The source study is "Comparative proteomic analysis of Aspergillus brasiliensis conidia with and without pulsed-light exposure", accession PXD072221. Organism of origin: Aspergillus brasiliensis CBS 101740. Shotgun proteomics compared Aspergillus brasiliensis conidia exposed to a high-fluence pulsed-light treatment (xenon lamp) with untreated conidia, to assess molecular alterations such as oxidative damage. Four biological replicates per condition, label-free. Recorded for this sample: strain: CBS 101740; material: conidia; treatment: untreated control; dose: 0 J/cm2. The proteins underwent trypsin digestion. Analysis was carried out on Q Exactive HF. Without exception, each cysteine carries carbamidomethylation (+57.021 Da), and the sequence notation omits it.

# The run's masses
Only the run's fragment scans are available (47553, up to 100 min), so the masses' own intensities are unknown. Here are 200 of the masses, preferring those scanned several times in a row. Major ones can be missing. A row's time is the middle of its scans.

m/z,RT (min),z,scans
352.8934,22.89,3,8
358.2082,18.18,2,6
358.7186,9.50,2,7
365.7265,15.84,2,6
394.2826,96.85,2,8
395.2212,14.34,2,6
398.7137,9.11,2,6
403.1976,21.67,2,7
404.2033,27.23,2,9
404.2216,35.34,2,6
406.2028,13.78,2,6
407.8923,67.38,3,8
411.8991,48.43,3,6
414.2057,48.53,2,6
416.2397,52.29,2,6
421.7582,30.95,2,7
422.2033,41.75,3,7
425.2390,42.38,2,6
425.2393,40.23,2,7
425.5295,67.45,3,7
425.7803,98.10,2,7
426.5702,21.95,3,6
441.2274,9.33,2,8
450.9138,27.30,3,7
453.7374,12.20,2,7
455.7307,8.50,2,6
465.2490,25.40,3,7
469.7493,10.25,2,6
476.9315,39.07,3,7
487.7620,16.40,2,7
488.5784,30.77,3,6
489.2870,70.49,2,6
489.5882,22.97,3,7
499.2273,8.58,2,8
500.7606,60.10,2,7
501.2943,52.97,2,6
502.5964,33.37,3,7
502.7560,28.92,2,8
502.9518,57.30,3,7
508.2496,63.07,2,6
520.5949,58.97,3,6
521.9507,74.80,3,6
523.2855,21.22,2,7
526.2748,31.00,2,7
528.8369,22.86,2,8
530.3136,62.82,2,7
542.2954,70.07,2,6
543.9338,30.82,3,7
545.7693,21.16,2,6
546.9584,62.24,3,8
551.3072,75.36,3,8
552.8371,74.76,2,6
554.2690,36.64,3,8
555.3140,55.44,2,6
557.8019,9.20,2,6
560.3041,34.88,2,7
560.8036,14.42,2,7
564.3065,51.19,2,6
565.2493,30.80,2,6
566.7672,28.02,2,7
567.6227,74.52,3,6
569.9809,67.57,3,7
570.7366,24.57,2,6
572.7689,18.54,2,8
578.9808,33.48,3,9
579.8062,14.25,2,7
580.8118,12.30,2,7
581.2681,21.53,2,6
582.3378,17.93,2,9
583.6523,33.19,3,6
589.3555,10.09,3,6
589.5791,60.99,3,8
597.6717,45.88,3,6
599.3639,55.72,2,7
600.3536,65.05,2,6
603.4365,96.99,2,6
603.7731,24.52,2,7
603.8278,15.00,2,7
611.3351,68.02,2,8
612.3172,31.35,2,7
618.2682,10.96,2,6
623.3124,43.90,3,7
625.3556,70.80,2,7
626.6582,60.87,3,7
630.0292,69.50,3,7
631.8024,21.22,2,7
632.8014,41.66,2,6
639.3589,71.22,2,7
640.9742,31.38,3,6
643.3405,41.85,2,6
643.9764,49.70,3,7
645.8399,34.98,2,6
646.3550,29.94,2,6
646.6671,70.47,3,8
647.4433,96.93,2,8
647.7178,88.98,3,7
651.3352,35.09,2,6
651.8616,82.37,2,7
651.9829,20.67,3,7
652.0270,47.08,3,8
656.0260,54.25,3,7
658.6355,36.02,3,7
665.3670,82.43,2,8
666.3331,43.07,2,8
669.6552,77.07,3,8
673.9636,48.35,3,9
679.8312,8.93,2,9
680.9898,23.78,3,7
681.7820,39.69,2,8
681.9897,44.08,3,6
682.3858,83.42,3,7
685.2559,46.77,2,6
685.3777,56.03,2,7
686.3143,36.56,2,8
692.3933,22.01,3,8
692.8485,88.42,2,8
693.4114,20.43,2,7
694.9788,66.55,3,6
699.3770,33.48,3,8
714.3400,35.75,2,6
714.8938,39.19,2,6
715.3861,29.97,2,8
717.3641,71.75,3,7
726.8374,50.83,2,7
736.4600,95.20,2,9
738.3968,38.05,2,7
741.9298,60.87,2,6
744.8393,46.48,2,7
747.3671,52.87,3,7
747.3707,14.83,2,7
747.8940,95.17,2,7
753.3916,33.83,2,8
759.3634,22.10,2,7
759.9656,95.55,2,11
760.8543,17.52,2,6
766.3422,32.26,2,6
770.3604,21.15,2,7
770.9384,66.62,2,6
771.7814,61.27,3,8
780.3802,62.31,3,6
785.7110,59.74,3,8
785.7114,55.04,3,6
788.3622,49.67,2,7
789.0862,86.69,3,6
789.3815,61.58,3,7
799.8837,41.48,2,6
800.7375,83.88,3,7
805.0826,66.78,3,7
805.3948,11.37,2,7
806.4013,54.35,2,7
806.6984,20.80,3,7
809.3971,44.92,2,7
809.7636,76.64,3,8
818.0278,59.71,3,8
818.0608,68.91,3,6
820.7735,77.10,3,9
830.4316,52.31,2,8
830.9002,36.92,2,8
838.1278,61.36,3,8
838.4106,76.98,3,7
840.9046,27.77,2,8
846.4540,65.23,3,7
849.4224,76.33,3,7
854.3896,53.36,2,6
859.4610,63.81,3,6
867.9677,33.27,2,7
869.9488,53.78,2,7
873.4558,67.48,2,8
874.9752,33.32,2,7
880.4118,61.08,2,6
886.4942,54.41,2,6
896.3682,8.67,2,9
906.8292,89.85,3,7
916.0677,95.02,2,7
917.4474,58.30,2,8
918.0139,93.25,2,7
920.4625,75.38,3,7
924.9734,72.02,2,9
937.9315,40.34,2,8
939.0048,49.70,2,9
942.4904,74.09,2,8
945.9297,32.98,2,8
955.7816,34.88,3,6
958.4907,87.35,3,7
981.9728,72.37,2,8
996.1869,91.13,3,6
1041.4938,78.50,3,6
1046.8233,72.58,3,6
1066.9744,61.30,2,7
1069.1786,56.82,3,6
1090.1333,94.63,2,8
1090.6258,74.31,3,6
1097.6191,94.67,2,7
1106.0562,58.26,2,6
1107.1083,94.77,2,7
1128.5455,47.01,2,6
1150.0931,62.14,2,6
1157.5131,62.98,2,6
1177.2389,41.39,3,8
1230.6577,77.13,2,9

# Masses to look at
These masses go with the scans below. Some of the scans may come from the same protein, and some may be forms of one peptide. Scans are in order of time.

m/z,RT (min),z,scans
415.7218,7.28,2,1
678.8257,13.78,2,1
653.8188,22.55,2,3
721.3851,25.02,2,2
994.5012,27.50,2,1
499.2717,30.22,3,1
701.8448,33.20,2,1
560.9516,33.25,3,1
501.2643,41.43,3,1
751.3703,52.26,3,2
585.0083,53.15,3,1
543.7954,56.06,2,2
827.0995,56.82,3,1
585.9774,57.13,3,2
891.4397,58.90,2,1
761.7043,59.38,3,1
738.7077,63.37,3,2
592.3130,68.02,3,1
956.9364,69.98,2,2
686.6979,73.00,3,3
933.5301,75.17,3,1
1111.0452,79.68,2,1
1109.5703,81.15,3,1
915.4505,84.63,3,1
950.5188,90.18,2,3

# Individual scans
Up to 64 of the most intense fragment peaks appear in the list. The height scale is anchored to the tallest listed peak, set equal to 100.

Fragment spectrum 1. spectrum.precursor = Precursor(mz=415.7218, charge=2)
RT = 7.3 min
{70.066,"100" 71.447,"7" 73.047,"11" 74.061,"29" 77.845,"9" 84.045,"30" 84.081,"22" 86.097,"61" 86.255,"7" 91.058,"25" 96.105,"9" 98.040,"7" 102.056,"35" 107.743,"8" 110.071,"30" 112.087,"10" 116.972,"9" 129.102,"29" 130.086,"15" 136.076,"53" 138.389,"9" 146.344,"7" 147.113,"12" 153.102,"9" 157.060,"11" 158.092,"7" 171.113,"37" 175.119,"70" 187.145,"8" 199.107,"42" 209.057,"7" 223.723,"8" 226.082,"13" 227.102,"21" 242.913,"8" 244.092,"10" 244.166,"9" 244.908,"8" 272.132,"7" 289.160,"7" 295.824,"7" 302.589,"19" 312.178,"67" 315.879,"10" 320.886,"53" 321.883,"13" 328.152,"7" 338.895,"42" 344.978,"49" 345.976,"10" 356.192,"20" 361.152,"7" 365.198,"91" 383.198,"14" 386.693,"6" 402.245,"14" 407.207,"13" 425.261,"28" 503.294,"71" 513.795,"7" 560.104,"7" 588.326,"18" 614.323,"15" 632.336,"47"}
Possible peptides: {"TPETINR": "near certain"}
Interpreted peaks:
- P immonium, 70.066
- a1, 74.061
- E-H2O immonium, 84.045
- L/I immonium, 86.097
- E immonium, 102.056
- R-NH3 immonium, 112.087
- y1-NH3, 158.092
- a2, 171.113
- y1, 175.119
- b2, 199.107
- int PE, 227.102
- y2-NH3, 272.132
- y2, 289.160
- b3, 328.152
- y6-H2O++, 356.192
- y6++, 365.198
- y3, 402.245
- precursor-NH3++, 407.207
- y4, 503.294
- y5-H2O, 614.323
- y5, 632.336

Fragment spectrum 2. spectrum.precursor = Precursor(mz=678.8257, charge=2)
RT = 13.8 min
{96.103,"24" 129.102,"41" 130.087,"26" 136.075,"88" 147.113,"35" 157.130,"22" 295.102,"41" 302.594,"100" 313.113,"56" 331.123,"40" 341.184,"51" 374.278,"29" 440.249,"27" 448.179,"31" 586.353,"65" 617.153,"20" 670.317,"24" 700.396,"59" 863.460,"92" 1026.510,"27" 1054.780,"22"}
Possible peptides: {"ESNYYNPDKVK": "near certain"}
Interpreted peaks:
- y1-H2O, 129.102
- y1-NH3, 130.087
- Y immonium, 136.075
- y1, 147.113
- b3-H2O, 313.113
- b3, 331.123
- y3, 374.278
- int PDKV, 440.249
- y5, 586.353
- precursor-NH3++, 670.317
- y6, 700.396
- y7, 863.460
- y8, 1026.510

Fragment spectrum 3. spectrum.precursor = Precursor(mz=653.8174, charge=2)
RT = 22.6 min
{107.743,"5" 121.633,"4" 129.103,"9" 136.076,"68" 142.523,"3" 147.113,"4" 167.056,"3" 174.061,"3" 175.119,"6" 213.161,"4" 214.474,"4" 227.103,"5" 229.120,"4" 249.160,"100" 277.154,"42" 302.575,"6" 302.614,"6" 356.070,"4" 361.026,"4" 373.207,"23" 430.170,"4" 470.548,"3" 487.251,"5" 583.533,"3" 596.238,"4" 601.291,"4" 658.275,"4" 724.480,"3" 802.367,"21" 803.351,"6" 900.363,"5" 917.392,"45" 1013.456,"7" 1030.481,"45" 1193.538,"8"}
Possible peptides: {"IYIDSNNNPEK": "near certain"}
Interpreted peaks:
- y1-H2O, 129.103
- Y immonium, 136.076
- y1, 147.113
- int PE, 227.103
- int ID, 229.120
- a2, 249.160
- b2, 277.154
- y3, 373.207
- int SNNN, 430.170
- y4, 487.251
- y5, 601.291
- y7, 802.367
- b7-NH3, 803.351
- y8-NH3, 900.363
- y8, 917.392
- b9-H2O, 1013.456
- y9, 1030.481
- y10, 1193.538

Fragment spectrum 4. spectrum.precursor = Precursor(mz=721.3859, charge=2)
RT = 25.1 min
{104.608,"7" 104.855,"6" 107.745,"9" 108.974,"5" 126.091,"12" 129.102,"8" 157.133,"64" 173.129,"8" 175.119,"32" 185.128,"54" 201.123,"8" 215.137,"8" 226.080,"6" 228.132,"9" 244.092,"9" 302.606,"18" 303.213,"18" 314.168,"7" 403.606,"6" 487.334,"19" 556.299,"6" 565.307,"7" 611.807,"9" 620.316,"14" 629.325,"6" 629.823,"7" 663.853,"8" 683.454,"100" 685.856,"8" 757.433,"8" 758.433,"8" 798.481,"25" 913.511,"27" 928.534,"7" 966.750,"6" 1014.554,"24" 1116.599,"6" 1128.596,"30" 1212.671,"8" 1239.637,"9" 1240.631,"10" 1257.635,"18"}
Possible peptides: {"ALENTDDPVAIKR": "near certain"}
Interpreted peaks:
- a2, 157.133
- y1, 175.119
- b2, 185.128
- int EN-H2O, 226.080
- int EN, 244.092
- y2, 303.213
- b3, 314.168
- y4, 487.334
- y11-H2O++, 620.316
- y11++, 629.325
- y11++ M+1, 629.823
- y6, 683.454
- y7, 798.481
- y8, 913.511
- y9, 1014.554
- y10, 1128.596
- y11-H2O, 1239.637
- y11-H2O M+1, 1240.631
- y11, 1257.635

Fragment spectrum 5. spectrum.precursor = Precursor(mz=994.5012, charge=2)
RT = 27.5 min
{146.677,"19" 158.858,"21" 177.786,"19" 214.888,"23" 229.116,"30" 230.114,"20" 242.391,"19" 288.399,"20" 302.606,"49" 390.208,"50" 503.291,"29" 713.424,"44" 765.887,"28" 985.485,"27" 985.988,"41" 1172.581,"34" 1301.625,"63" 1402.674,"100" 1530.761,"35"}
Possible peptides: {"EVTQKTEEDNTPILGGTR": "very likely"}
Interpreted peaks:
- b2, 229.116
- int TQ, 230.114
- y4, 390.208
- y5, 503.291
- y7, 713.424
- y14++, 765.887
- precursor-H2O++, 985.485
- precursor-NH3++, 985.988
- y11, 1172.581
- y12, 1301.625
- y13, 1402.674
- y14, 1530.761

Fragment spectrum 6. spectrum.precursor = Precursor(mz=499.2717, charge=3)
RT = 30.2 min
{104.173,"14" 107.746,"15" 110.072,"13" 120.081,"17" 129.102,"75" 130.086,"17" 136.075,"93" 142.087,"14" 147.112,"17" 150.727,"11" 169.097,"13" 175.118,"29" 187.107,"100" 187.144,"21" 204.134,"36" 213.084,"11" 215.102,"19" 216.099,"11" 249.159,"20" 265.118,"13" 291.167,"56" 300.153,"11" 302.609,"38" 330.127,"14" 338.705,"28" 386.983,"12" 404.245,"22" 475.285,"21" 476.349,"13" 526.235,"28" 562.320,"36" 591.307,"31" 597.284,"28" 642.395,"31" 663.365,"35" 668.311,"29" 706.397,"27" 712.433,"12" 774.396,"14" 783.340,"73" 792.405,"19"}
Possible peptides: {"LYKDAIETSAISGK": "near certain"}
Interpreted peaks:
- y1-H2O, 129.102
- y1-NH3, 130.086
- Y immonium, 136.075
- y1, 147.112
- y2-NH3, 187.107
- y2, 204.134
- a2, 249.159
- y3, 291.167
- int DAI, 300.153
- y4, 404.245
- y5, 475.285
- y6, 562.320
- b5, 591.307
- y7, 663.365
- y8-H2O, 774.396
- y8, 792.405

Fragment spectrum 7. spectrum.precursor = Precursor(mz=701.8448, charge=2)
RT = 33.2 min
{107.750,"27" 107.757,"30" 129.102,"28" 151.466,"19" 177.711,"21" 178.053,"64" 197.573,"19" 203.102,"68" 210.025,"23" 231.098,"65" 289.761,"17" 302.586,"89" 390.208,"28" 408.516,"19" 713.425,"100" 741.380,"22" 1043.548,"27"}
Possible peptides: {"TEEDNTPILGGTR": "very likely"}
Interpreted peaks:
- a2, 203.102
- b2, 231.098
- y4, 390.208
- y7, 713.425
- y10, 1043.548

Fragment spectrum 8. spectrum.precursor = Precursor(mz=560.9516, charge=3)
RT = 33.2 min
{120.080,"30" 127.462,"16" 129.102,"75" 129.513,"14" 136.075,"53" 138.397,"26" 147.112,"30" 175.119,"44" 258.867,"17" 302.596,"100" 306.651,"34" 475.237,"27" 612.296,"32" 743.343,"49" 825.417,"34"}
Possible peptides: {"RPINADSAIMHWNR": "very likely"}
Interpreted peaks:
- y1, 175.119
- y4++, 306.651
- y3, 475.237
- y4, 612.296
- y5, 743.343
- b8, 825.417

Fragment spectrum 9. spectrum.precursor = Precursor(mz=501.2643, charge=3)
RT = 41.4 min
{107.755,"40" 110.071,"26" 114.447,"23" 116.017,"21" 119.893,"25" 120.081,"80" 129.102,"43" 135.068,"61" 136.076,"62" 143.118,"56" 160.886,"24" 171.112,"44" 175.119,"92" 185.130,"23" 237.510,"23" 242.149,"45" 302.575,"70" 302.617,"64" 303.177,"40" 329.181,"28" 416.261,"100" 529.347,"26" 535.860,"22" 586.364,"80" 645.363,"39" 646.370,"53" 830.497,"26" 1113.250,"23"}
Possible peptides: {"ISQLCENAGLIQR": "near certain"}
Interpreted peaks:
- y1, 175.119
- int AGL, 242.149
- y2, 303.177
- b3, 329.181
- y3, 416.261
- y4, 529.347
- y5, 586.364

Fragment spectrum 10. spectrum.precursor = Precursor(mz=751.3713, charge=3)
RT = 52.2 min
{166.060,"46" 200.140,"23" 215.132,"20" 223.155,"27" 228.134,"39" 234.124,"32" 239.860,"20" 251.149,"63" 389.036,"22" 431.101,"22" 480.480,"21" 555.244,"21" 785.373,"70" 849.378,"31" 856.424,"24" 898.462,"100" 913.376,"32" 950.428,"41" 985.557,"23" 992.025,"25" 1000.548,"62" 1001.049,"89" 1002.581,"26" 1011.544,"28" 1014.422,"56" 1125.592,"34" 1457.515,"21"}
Possible peptides: {"KGQNDLELINITNENAM[+15.9949]YR": "very likely"}
Interpreted peaks:
- y9-H2O++, 555.244
- b7, 785.373
- y7-CH4SO, 849.378
- b8, 898.462
- y7, 913.376
- y8-CH4SO, 950.428
- b9, 1011.544
- y8, 1014.422
- b10, 1125.592

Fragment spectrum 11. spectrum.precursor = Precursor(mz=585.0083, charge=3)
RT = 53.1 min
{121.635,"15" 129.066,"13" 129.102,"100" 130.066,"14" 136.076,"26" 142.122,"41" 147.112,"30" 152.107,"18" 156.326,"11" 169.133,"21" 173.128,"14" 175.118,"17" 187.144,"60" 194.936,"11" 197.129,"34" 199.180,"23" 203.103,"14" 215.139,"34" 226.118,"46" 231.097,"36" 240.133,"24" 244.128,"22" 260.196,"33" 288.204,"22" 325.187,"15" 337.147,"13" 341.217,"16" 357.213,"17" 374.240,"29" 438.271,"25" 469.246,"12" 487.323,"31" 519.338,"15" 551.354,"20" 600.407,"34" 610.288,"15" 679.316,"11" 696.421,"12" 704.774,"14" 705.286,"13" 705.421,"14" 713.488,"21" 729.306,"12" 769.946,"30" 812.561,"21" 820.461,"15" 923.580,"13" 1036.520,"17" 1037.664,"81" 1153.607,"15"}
Possible peptides: {"LTEEDKPQVIIINLK": "near certain"}
Interpreted peaks:
- y1-H2O, 129.102
- y1, 147.112
- a2, 187.144
- b2-H2O, 197.129
- int TE-CO, 203.103
- b2, 215.139
- int PQ, 226.118
- int TE, 231.097
- int DK, 244.128
- y2, 260.196
- int PQV, 325.187
- int QVI, 341.217
- y3-NH3, 357.213
- y3, 374.240
- int PQVI, 438.271
- y4, 487.323
- y9++, 519.338
- int PQVII, 551.354
- y5, 600.407
- y12-H2O++, 696.421
- y12++, 705.421
- y6, 713.488
- y13++, 769.946
- y7, 812.561
- y14++, 820.461
- y8-NH3, 923.580
- y9, 1037.664
- b10, 1153.607

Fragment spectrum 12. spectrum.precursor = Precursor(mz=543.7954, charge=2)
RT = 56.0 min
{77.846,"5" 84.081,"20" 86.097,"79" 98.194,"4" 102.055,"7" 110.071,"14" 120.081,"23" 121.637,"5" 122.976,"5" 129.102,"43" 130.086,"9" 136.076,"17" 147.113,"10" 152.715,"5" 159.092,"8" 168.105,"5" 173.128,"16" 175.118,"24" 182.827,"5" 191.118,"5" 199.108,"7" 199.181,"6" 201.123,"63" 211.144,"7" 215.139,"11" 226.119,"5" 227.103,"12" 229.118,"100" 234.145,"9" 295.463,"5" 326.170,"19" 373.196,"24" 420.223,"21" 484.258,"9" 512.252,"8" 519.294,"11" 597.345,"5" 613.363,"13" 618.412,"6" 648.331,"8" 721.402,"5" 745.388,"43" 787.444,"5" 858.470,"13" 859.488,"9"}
Possible peptides: {"VELPEVWSK": "near certain"}
Interpreted peaks:
- K-NH3 immonium, 84.081
- L/I immonium, 86.097
- E immonium, 102.055
- y1-H2O, 129.102
- y1-NH3, 130.086
- y1, 147.113
- W immonium, 159.092
- int PE-CO, 199.108
- a2, 201.123
- int LP, 211.144
- int PE, 227.103
- b2, 229.118
- y2, 234.145
- int PEV, 326.170
- y6++, 373.196
- y3, 420.223
- int PEVW, 512.252
- y4, 519.294
- y5, 648.331
- y6, 745.388
- y7, 858.470

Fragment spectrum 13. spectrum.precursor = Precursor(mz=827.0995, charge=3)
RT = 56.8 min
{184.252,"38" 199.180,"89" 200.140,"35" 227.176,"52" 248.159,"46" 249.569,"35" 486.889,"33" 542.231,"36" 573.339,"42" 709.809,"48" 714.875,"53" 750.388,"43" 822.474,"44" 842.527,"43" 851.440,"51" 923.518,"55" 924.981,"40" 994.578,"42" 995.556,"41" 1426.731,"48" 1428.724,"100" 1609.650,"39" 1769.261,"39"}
Possible peptides: {"ISSETIFTTAPDTDSAGLVGVNRK": "very likely"}
Interpreted peaks:
- y5, 573.339
- y14++, 714.875
- y15++, 750.388
- y8, 842.527
- y17++, 851.440
- y18++, 924.981
- y14, 1428.724

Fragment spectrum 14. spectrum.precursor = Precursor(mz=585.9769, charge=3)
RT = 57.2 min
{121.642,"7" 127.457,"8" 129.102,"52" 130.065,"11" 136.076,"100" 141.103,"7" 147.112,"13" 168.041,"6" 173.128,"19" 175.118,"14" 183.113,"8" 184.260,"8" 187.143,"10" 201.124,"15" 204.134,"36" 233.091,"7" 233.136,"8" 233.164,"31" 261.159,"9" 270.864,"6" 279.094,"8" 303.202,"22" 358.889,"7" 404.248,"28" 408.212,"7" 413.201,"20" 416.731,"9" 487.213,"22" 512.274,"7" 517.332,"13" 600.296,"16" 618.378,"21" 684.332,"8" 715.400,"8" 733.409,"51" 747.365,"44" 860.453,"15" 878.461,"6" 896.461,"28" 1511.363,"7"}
Possible peptides: {"FLKENDLYDTLTVGK": "near certain"}
Interpreted peaks:
- y1-H2O, 129.102
- Y immonium, 136.076
- y1, 147.112
- int TV-CO, 173.128
- int TV-H2O, 183.113
- int TV, 201.124
- y2, 204.134
- a2, 233.164
- b2, 261.159
- int YD, 279.094
- y3, 303.202
- y4, 404.248
- int KEND, 487.213
- y5, 517.332
- y6, 618.378
- y12++, 684.332
- y7-H2O, 715.400
- y7, 733.409
- b6, 747.365
- b7, 860.453
- y8-H2O, 878.461
- y8, 896.461

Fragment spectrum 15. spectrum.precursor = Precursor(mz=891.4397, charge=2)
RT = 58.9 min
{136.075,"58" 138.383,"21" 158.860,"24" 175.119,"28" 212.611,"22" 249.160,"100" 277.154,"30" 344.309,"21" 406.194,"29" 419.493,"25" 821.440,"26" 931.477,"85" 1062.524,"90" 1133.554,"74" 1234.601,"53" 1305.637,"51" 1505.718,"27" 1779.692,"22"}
Possible peptides: {"YIEAATAMGQITEVER": "near certain"}
Interpreted peaks:
- Y immonium, 136.075
- y1, 175.119
- a2, 249.160
- b2, 277.154
- b3, 406.194
- y8, 931.477
- y9, 1062.524
- y10, 1133.554
- y11, 1234.601
- y12, 1305.637
- y14, 1505.718

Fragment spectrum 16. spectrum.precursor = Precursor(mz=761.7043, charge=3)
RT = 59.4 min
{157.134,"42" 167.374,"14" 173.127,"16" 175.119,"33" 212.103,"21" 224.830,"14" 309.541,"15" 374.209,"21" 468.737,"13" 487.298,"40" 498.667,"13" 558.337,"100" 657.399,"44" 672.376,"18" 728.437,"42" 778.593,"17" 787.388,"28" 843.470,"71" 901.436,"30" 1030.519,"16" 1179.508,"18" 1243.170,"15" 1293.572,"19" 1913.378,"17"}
Possible peptides: {"TLRDSVDNYDNFDAVALAQR": "near certain"}
Interpreted peaks:
- y1, 175.119
- y3, 374.209
- y4, 487.298
- y5, 558.337
- y6, 657.399
- b6, 672.376
- y7, 728.437
- b7, 787.388
- y8, 843.470
- b8, 901.436
- b10, 1179.508
- b11, 1293.572

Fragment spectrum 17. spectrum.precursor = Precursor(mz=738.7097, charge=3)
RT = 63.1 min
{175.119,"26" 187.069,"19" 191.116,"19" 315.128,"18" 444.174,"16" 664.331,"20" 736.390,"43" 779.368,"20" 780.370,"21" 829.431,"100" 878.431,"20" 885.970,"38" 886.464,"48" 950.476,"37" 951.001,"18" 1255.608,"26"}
Possible peptides: {"ADQEIWSFVLSENNLHRR": "very likely"}
Interpreted peaks:
- y1, 175.119
- b2, 187.069
- b3, 315.128
- b4, 444.174
- y12++, 736.390
- y13++, 829.431
- y14++, 885.970

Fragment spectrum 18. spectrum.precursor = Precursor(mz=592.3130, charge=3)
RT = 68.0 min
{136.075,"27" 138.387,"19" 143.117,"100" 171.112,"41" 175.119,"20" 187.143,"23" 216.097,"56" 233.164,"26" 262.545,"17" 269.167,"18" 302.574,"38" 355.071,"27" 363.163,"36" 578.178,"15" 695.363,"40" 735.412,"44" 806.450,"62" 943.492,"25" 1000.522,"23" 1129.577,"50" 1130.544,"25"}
Possible peptides: {"GISQFIEGHAAAFASIR": "near certain"}
Interpreted peaks:
- a2, 143.117
- b2, 171.112
- y1, 175.119
- int SQ, 216.097
- int SQF, 363.163
- y13++, 695.363
- y7, 735.412
- y8, 806.450
- y10, 1000.522
- y11, 1129.577

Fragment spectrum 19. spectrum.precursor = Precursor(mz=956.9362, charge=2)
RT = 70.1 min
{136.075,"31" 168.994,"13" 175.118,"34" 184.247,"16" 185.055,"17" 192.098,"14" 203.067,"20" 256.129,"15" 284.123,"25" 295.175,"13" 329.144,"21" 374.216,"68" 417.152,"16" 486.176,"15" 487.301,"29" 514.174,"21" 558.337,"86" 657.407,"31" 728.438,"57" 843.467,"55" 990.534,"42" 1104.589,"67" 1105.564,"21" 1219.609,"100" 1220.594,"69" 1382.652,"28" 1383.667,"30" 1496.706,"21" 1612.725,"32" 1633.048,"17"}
Against scan 16, the neutral mass is about 370.23 Da lighter. Recurring here: that scan's y1, y3, y4, y5, y6, y7 and y8.
Possible peptides: {"DSVDNYDNFDAVALAQR": "near certain"}
Interpreted peaks:
- Y immonium, 136.075
- y1, 175.118
- b2-H2O, 185.055
- b2, 203.067
- b3-H2O, 284.123
- int VDN, 329.144
- y3, 374.216
- y4, 487.301
- b5-NH3, 514.174
- y5, 558.337
- y6, 657.407
- y7, 728.438
- y8, 843.467
- y9, 990.534
- y10, 1104.589
- y11, 1219.609
- y12, 1382.652
- y12 M+1, 1383.667
- y13, 1496.706

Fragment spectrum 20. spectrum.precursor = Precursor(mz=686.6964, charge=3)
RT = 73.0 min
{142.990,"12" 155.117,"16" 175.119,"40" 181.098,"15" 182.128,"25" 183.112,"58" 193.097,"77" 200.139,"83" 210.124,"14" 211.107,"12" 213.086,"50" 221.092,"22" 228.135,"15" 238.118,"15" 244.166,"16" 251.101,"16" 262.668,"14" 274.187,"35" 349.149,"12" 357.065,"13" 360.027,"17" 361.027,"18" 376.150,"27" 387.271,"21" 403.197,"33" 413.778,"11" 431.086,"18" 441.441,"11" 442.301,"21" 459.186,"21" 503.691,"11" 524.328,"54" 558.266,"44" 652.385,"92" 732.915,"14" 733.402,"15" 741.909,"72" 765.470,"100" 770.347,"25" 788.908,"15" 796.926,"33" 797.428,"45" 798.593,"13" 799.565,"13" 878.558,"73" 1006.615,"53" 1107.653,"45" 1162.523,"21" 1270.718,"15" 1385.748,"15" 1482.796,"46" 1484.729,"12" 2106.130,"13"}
Possible peptides: {"QVGYQPDYTQLLQHIVR": "near certain"}
Interpreted peaks:
- y1, 175.119
- int GY-CO, 193.097
- a2, 200.139
- b2-H2O, 210.124
- b2-NH3, 211.107
- int PD, 213.086
- int GY, 221.092
- b2, 228.135
- y4++, 262.668
- y2, 274.187
- int GYQ, 349.149
- int PDY, 376.150
- y3, 387.271
- y4, 524.328
- b5-H2O, 558.266
- y5, 652.385
- y12-NH3++, 733.402
- y12++, 741.909
- y6, 765.470
- b7-H2O, 770.347
- y13-H2O++, 796.926
- y13-NH3++, 797.428
- y7, 878.558
- y8, 1006.615
- y9, 1107.653
- b10-H2O, 1162.523
- y10, 1270.718
- y11, 1385.748
- y12, 1482.796

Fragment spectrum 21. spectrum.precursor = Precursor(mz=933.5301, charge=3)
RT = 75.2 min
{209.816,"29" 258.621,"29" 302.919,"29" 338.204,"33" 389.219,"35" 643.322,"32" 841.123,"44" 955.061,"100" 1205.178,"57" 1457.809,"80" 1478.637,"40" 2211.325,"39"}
Possible peptides: {"IFQASDNIPLIKPFLLNVQTQNKR at M+1": "toss-up"}
Interpreted peaks:
- b3, 389.219
- y16++, 955.061
- y21++, 1205.178
- y12, 1457.809

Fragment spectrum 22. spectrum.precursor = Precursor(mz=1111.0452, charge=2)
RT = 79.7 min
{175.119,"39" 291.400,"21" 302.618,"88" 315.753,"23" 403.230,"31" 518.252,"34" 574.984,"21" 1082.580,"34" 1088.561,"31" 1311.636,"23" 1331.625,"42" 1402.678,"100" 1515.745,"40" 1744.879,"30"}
Possible peptides: {"GAEFATQLANEESGALIDLDR at M+1": "very likely"}
Interpreted peaks:
- y1, 175.119
- y3, 403.230
- y4, 518.252
- y10, 1088.561
- y12, 1331.625
- y13, 1402.678
- y14, 1515.745
- y16, 1744.879

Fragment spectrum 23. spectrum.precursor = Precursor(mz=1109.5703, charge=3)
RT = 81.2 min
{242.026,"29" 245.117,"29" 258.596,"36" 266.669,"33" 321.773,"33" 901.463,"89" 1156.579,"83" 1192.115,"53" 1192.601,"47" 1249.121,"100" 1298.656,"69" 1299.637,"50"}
Possible peptides: {"LLEM[+15.9949]NLVNAPQVADAILGNEIFTHYDRPR at M+1": "toss-up", "LLEM[+15.9949]N[+0.9840]LVNAPQVADAILGNEIFTHYDRPR": "long shot"}
Either deamidation, or the instrument picked a heavier isotope.
Interpreted peaks under the best match:
- y15++, 901.463
- y20++, 1156.579
- y22++, 1249.121
- y23++, 1298.656

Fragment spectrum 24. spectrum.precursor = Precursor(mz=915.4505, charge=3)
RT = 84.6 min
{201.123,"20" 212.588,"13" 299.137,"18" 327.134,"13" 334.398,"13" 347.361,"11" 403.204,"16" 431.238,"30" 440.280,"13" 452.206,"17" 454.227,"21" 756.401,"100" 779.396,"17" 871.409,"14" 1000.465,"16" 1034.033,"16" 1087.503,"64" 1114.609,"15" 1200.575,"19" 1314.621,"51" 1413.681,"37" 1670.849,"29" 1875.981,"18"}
Possible peptides: {"TAEGLYYYLGSIVNLSEDPEVHFK": "very likely"}
Interpreted peaks:
- int SI, 201.123
- int YY-CO, 299.137
- int YY, 327.134
- y3, 431.238
- int IVNL, 440.280
- b5-H2O, 454.227
- y6, 756.401
- y7, 871.409
- y8, 1000.465
- y9, 1087.503
- y10, 1200.575
- y11, 1314.621
- y12, 1413.681
- y15, 1670.849

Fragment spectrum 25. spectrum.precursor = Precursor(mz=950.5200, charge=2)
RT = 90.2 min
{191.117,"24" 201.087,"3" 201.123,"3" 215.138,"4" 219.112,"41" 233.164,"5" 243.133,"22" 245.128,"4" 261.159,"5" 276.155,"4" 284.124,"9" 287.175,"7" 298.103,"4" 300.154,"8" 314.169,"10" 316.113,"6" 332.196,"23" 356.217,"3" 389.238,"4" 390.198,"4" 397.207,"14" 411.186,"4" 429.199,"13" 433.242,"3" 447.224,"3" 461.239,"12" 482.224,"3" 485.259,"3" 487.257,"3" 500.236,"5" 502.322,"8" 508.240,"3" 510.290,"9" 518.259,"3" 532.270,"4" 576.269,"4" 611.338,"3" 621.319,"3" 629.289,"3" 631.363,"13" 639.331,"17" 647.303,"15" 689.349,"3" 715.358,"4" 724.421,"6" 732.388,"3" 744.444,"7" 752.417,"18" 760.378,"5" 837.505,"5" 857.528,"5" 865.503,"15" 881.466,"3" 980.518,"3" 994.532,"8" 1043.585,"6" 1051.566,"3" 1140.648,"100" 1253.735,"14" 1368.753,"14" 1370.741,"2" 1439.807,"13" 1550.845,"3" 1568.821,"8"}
Possible peptides: {"AFLEADLPGELIELLEK": "near certain"}
Interpreted peaks:
- a2, 191.117
- int EA, 201.087
- int LE-CO, 215.138
- b2, 219.112
- int FL-CO, 233.164
- int LE, 243.133
- int FL, 261.159
- y2, 276.155
- int PGE, 284.124
- int EAD-H2O, 298.103
- int ADL, 300.154
- int LEA, 314.169
- int EAD, 316.113
- b3, 332.196
- int ELI, 356.217
- y3, 389.238
- int FLE, 390.198
- int ADLP, 397.207
- int LEAD, 429.199
- a4, 433.242
- b4, 461.239
- int ELIE, 485.259
- y4, 502.322
- int PGELI, 510.290
- b5, 532.270
- b6-H2O, 629.289
- y5, 631.363
- int PGELIE, 639.331
- b6, 647.303
- a7, 732.388
- y6, 744.444
- b7, 760.378
- y7, 857.528
- y9, 1043.585
- y10, 1140.648
- y11, 1253.735
- y12, 1368.753
- y13, 1439.807
- y14-H2O, 1550.845
- y14, 1568.821

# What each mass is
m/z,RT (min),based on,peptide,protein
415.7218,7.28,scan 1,TPETINR,Clathrin heavy chain (A0A1L9UI58)
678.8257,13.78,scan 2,ESNYYNPDKVK,Clathrin heavy chain (A0A1L9UI58)
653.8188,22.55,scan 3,IYIDSNNNPEK,Clathrin heavy chain (A0A1L9UI58)
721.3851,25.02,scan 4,ALENTDDPVAIKR,Clathrin heavy chain (A0A1L9UI58)
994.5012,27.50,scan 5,EVTQKTEEDNTPILGGTR,Clathrin heavy chain (A0A1L9UI58)
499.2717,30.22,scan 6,LYKDAIETSAISGK,Clathrin heavy chain (A0A1L9UI58)
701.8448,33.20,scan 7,TEEDNTPILGGTR,Clathrin heavy chain (A0A1L9UI58)
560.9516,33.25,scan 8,RPINADSAIMHWNR,Clathrin heavy chain (A0A1L9UI58)
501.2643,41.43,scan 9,ISQLCENAGLIQR,Clathrin heavy chain (A0A1L9UI58)
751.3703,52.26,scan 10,KGQNDLELINITNENAM[+15.9949]YR,Clathrin heavy chain (A0A1L9UI58)
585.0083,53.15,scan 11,LTEEDKPQVIIINLK,Clathrin heavy chain (A0A1L9UI58)
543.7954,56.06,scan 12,VELPEVWSK,Clathrin heavy chain (A0A1L9UI58)
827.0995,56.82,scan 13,ISSETIFTTAPDTDSAGLVGVNRK,Clathrin heavy chain (A0A1L9UI58)
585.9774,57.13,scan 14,FLKENDLYDTLTVGK,Clathrin heavy chain (A0A1L9UI58)
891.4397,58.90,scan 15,YIEAATAMGQITEVER,Clathrin heavy chain (A0A1L9UI58)
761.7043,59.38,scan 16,TLRDSVDNYDNFDAVALAQR,Clathrin heavy chain (A0A1L9UI58)
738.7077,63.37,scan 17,ADQEIWSFVLSENNLHRR,Clathrin heavy chain (A0A1L9UI58)
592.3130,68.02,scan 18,GISQFIEGHAAAFASIR,Clathrin heavy chain (A0A1L9UI58)
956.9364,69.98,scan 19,DSVDNYDNFDAVALAQR,Clathrin heavy chain (A0A1L9UI58)
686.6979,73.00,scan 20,QVGYQPDYTQLLQHIVR,Clathrin heavy chain (A0A1L9UI58)
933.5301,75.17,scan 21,IFQASDNIPLIKPFLLNVQTQNKR at M+1 (uncertain),"Clathrin heavy chain (A0A1L9UI58), if the peptide is right"
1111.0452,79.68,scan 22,GAEFATQLANEESGALIDLDR at M+1,Clathrin heavy chain (A0A1L9UI58)
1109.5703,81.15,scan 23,LLEM[+15.9949]NLVNAPQVADAILGNEIFTHYDRPR at M+1 (uncertain),"Clathrin heavy chain (A0A1L9UI58), if the peptide is right"
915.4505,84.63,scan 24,TAEGLYYYLGSIVNLSEDPEVHFK,Clathrin heavy chain (A0A1L9UI58)
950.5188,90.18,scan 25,AFLEADLPGELIELLEK,Clathrin heavy chain (A0A1L9UI58)

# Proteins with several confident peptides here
- Scans 1, 2, 3, 4, 5, 6, 7, 8, 9, 10, 11, 12, 13, 14, 15, 16, 17, 18, 19, 20, 22, 24 and 25: 23 peptides of Clathrin heavy chain (ASPBRDRAFT_75887, A0A1L9UI58). These scans cover residues 43-57, 65-78, 193-209, 301-324, 397-403, 510-526, 532-552, 617-642, 711-750, 754-764, 887-912, 928-946, 956-973, 999-1015, 1107-1115, 1484-1503, 1538-1551 and 1629-1646 of its 1679 residues. Scans 21 and 23 may belong here too.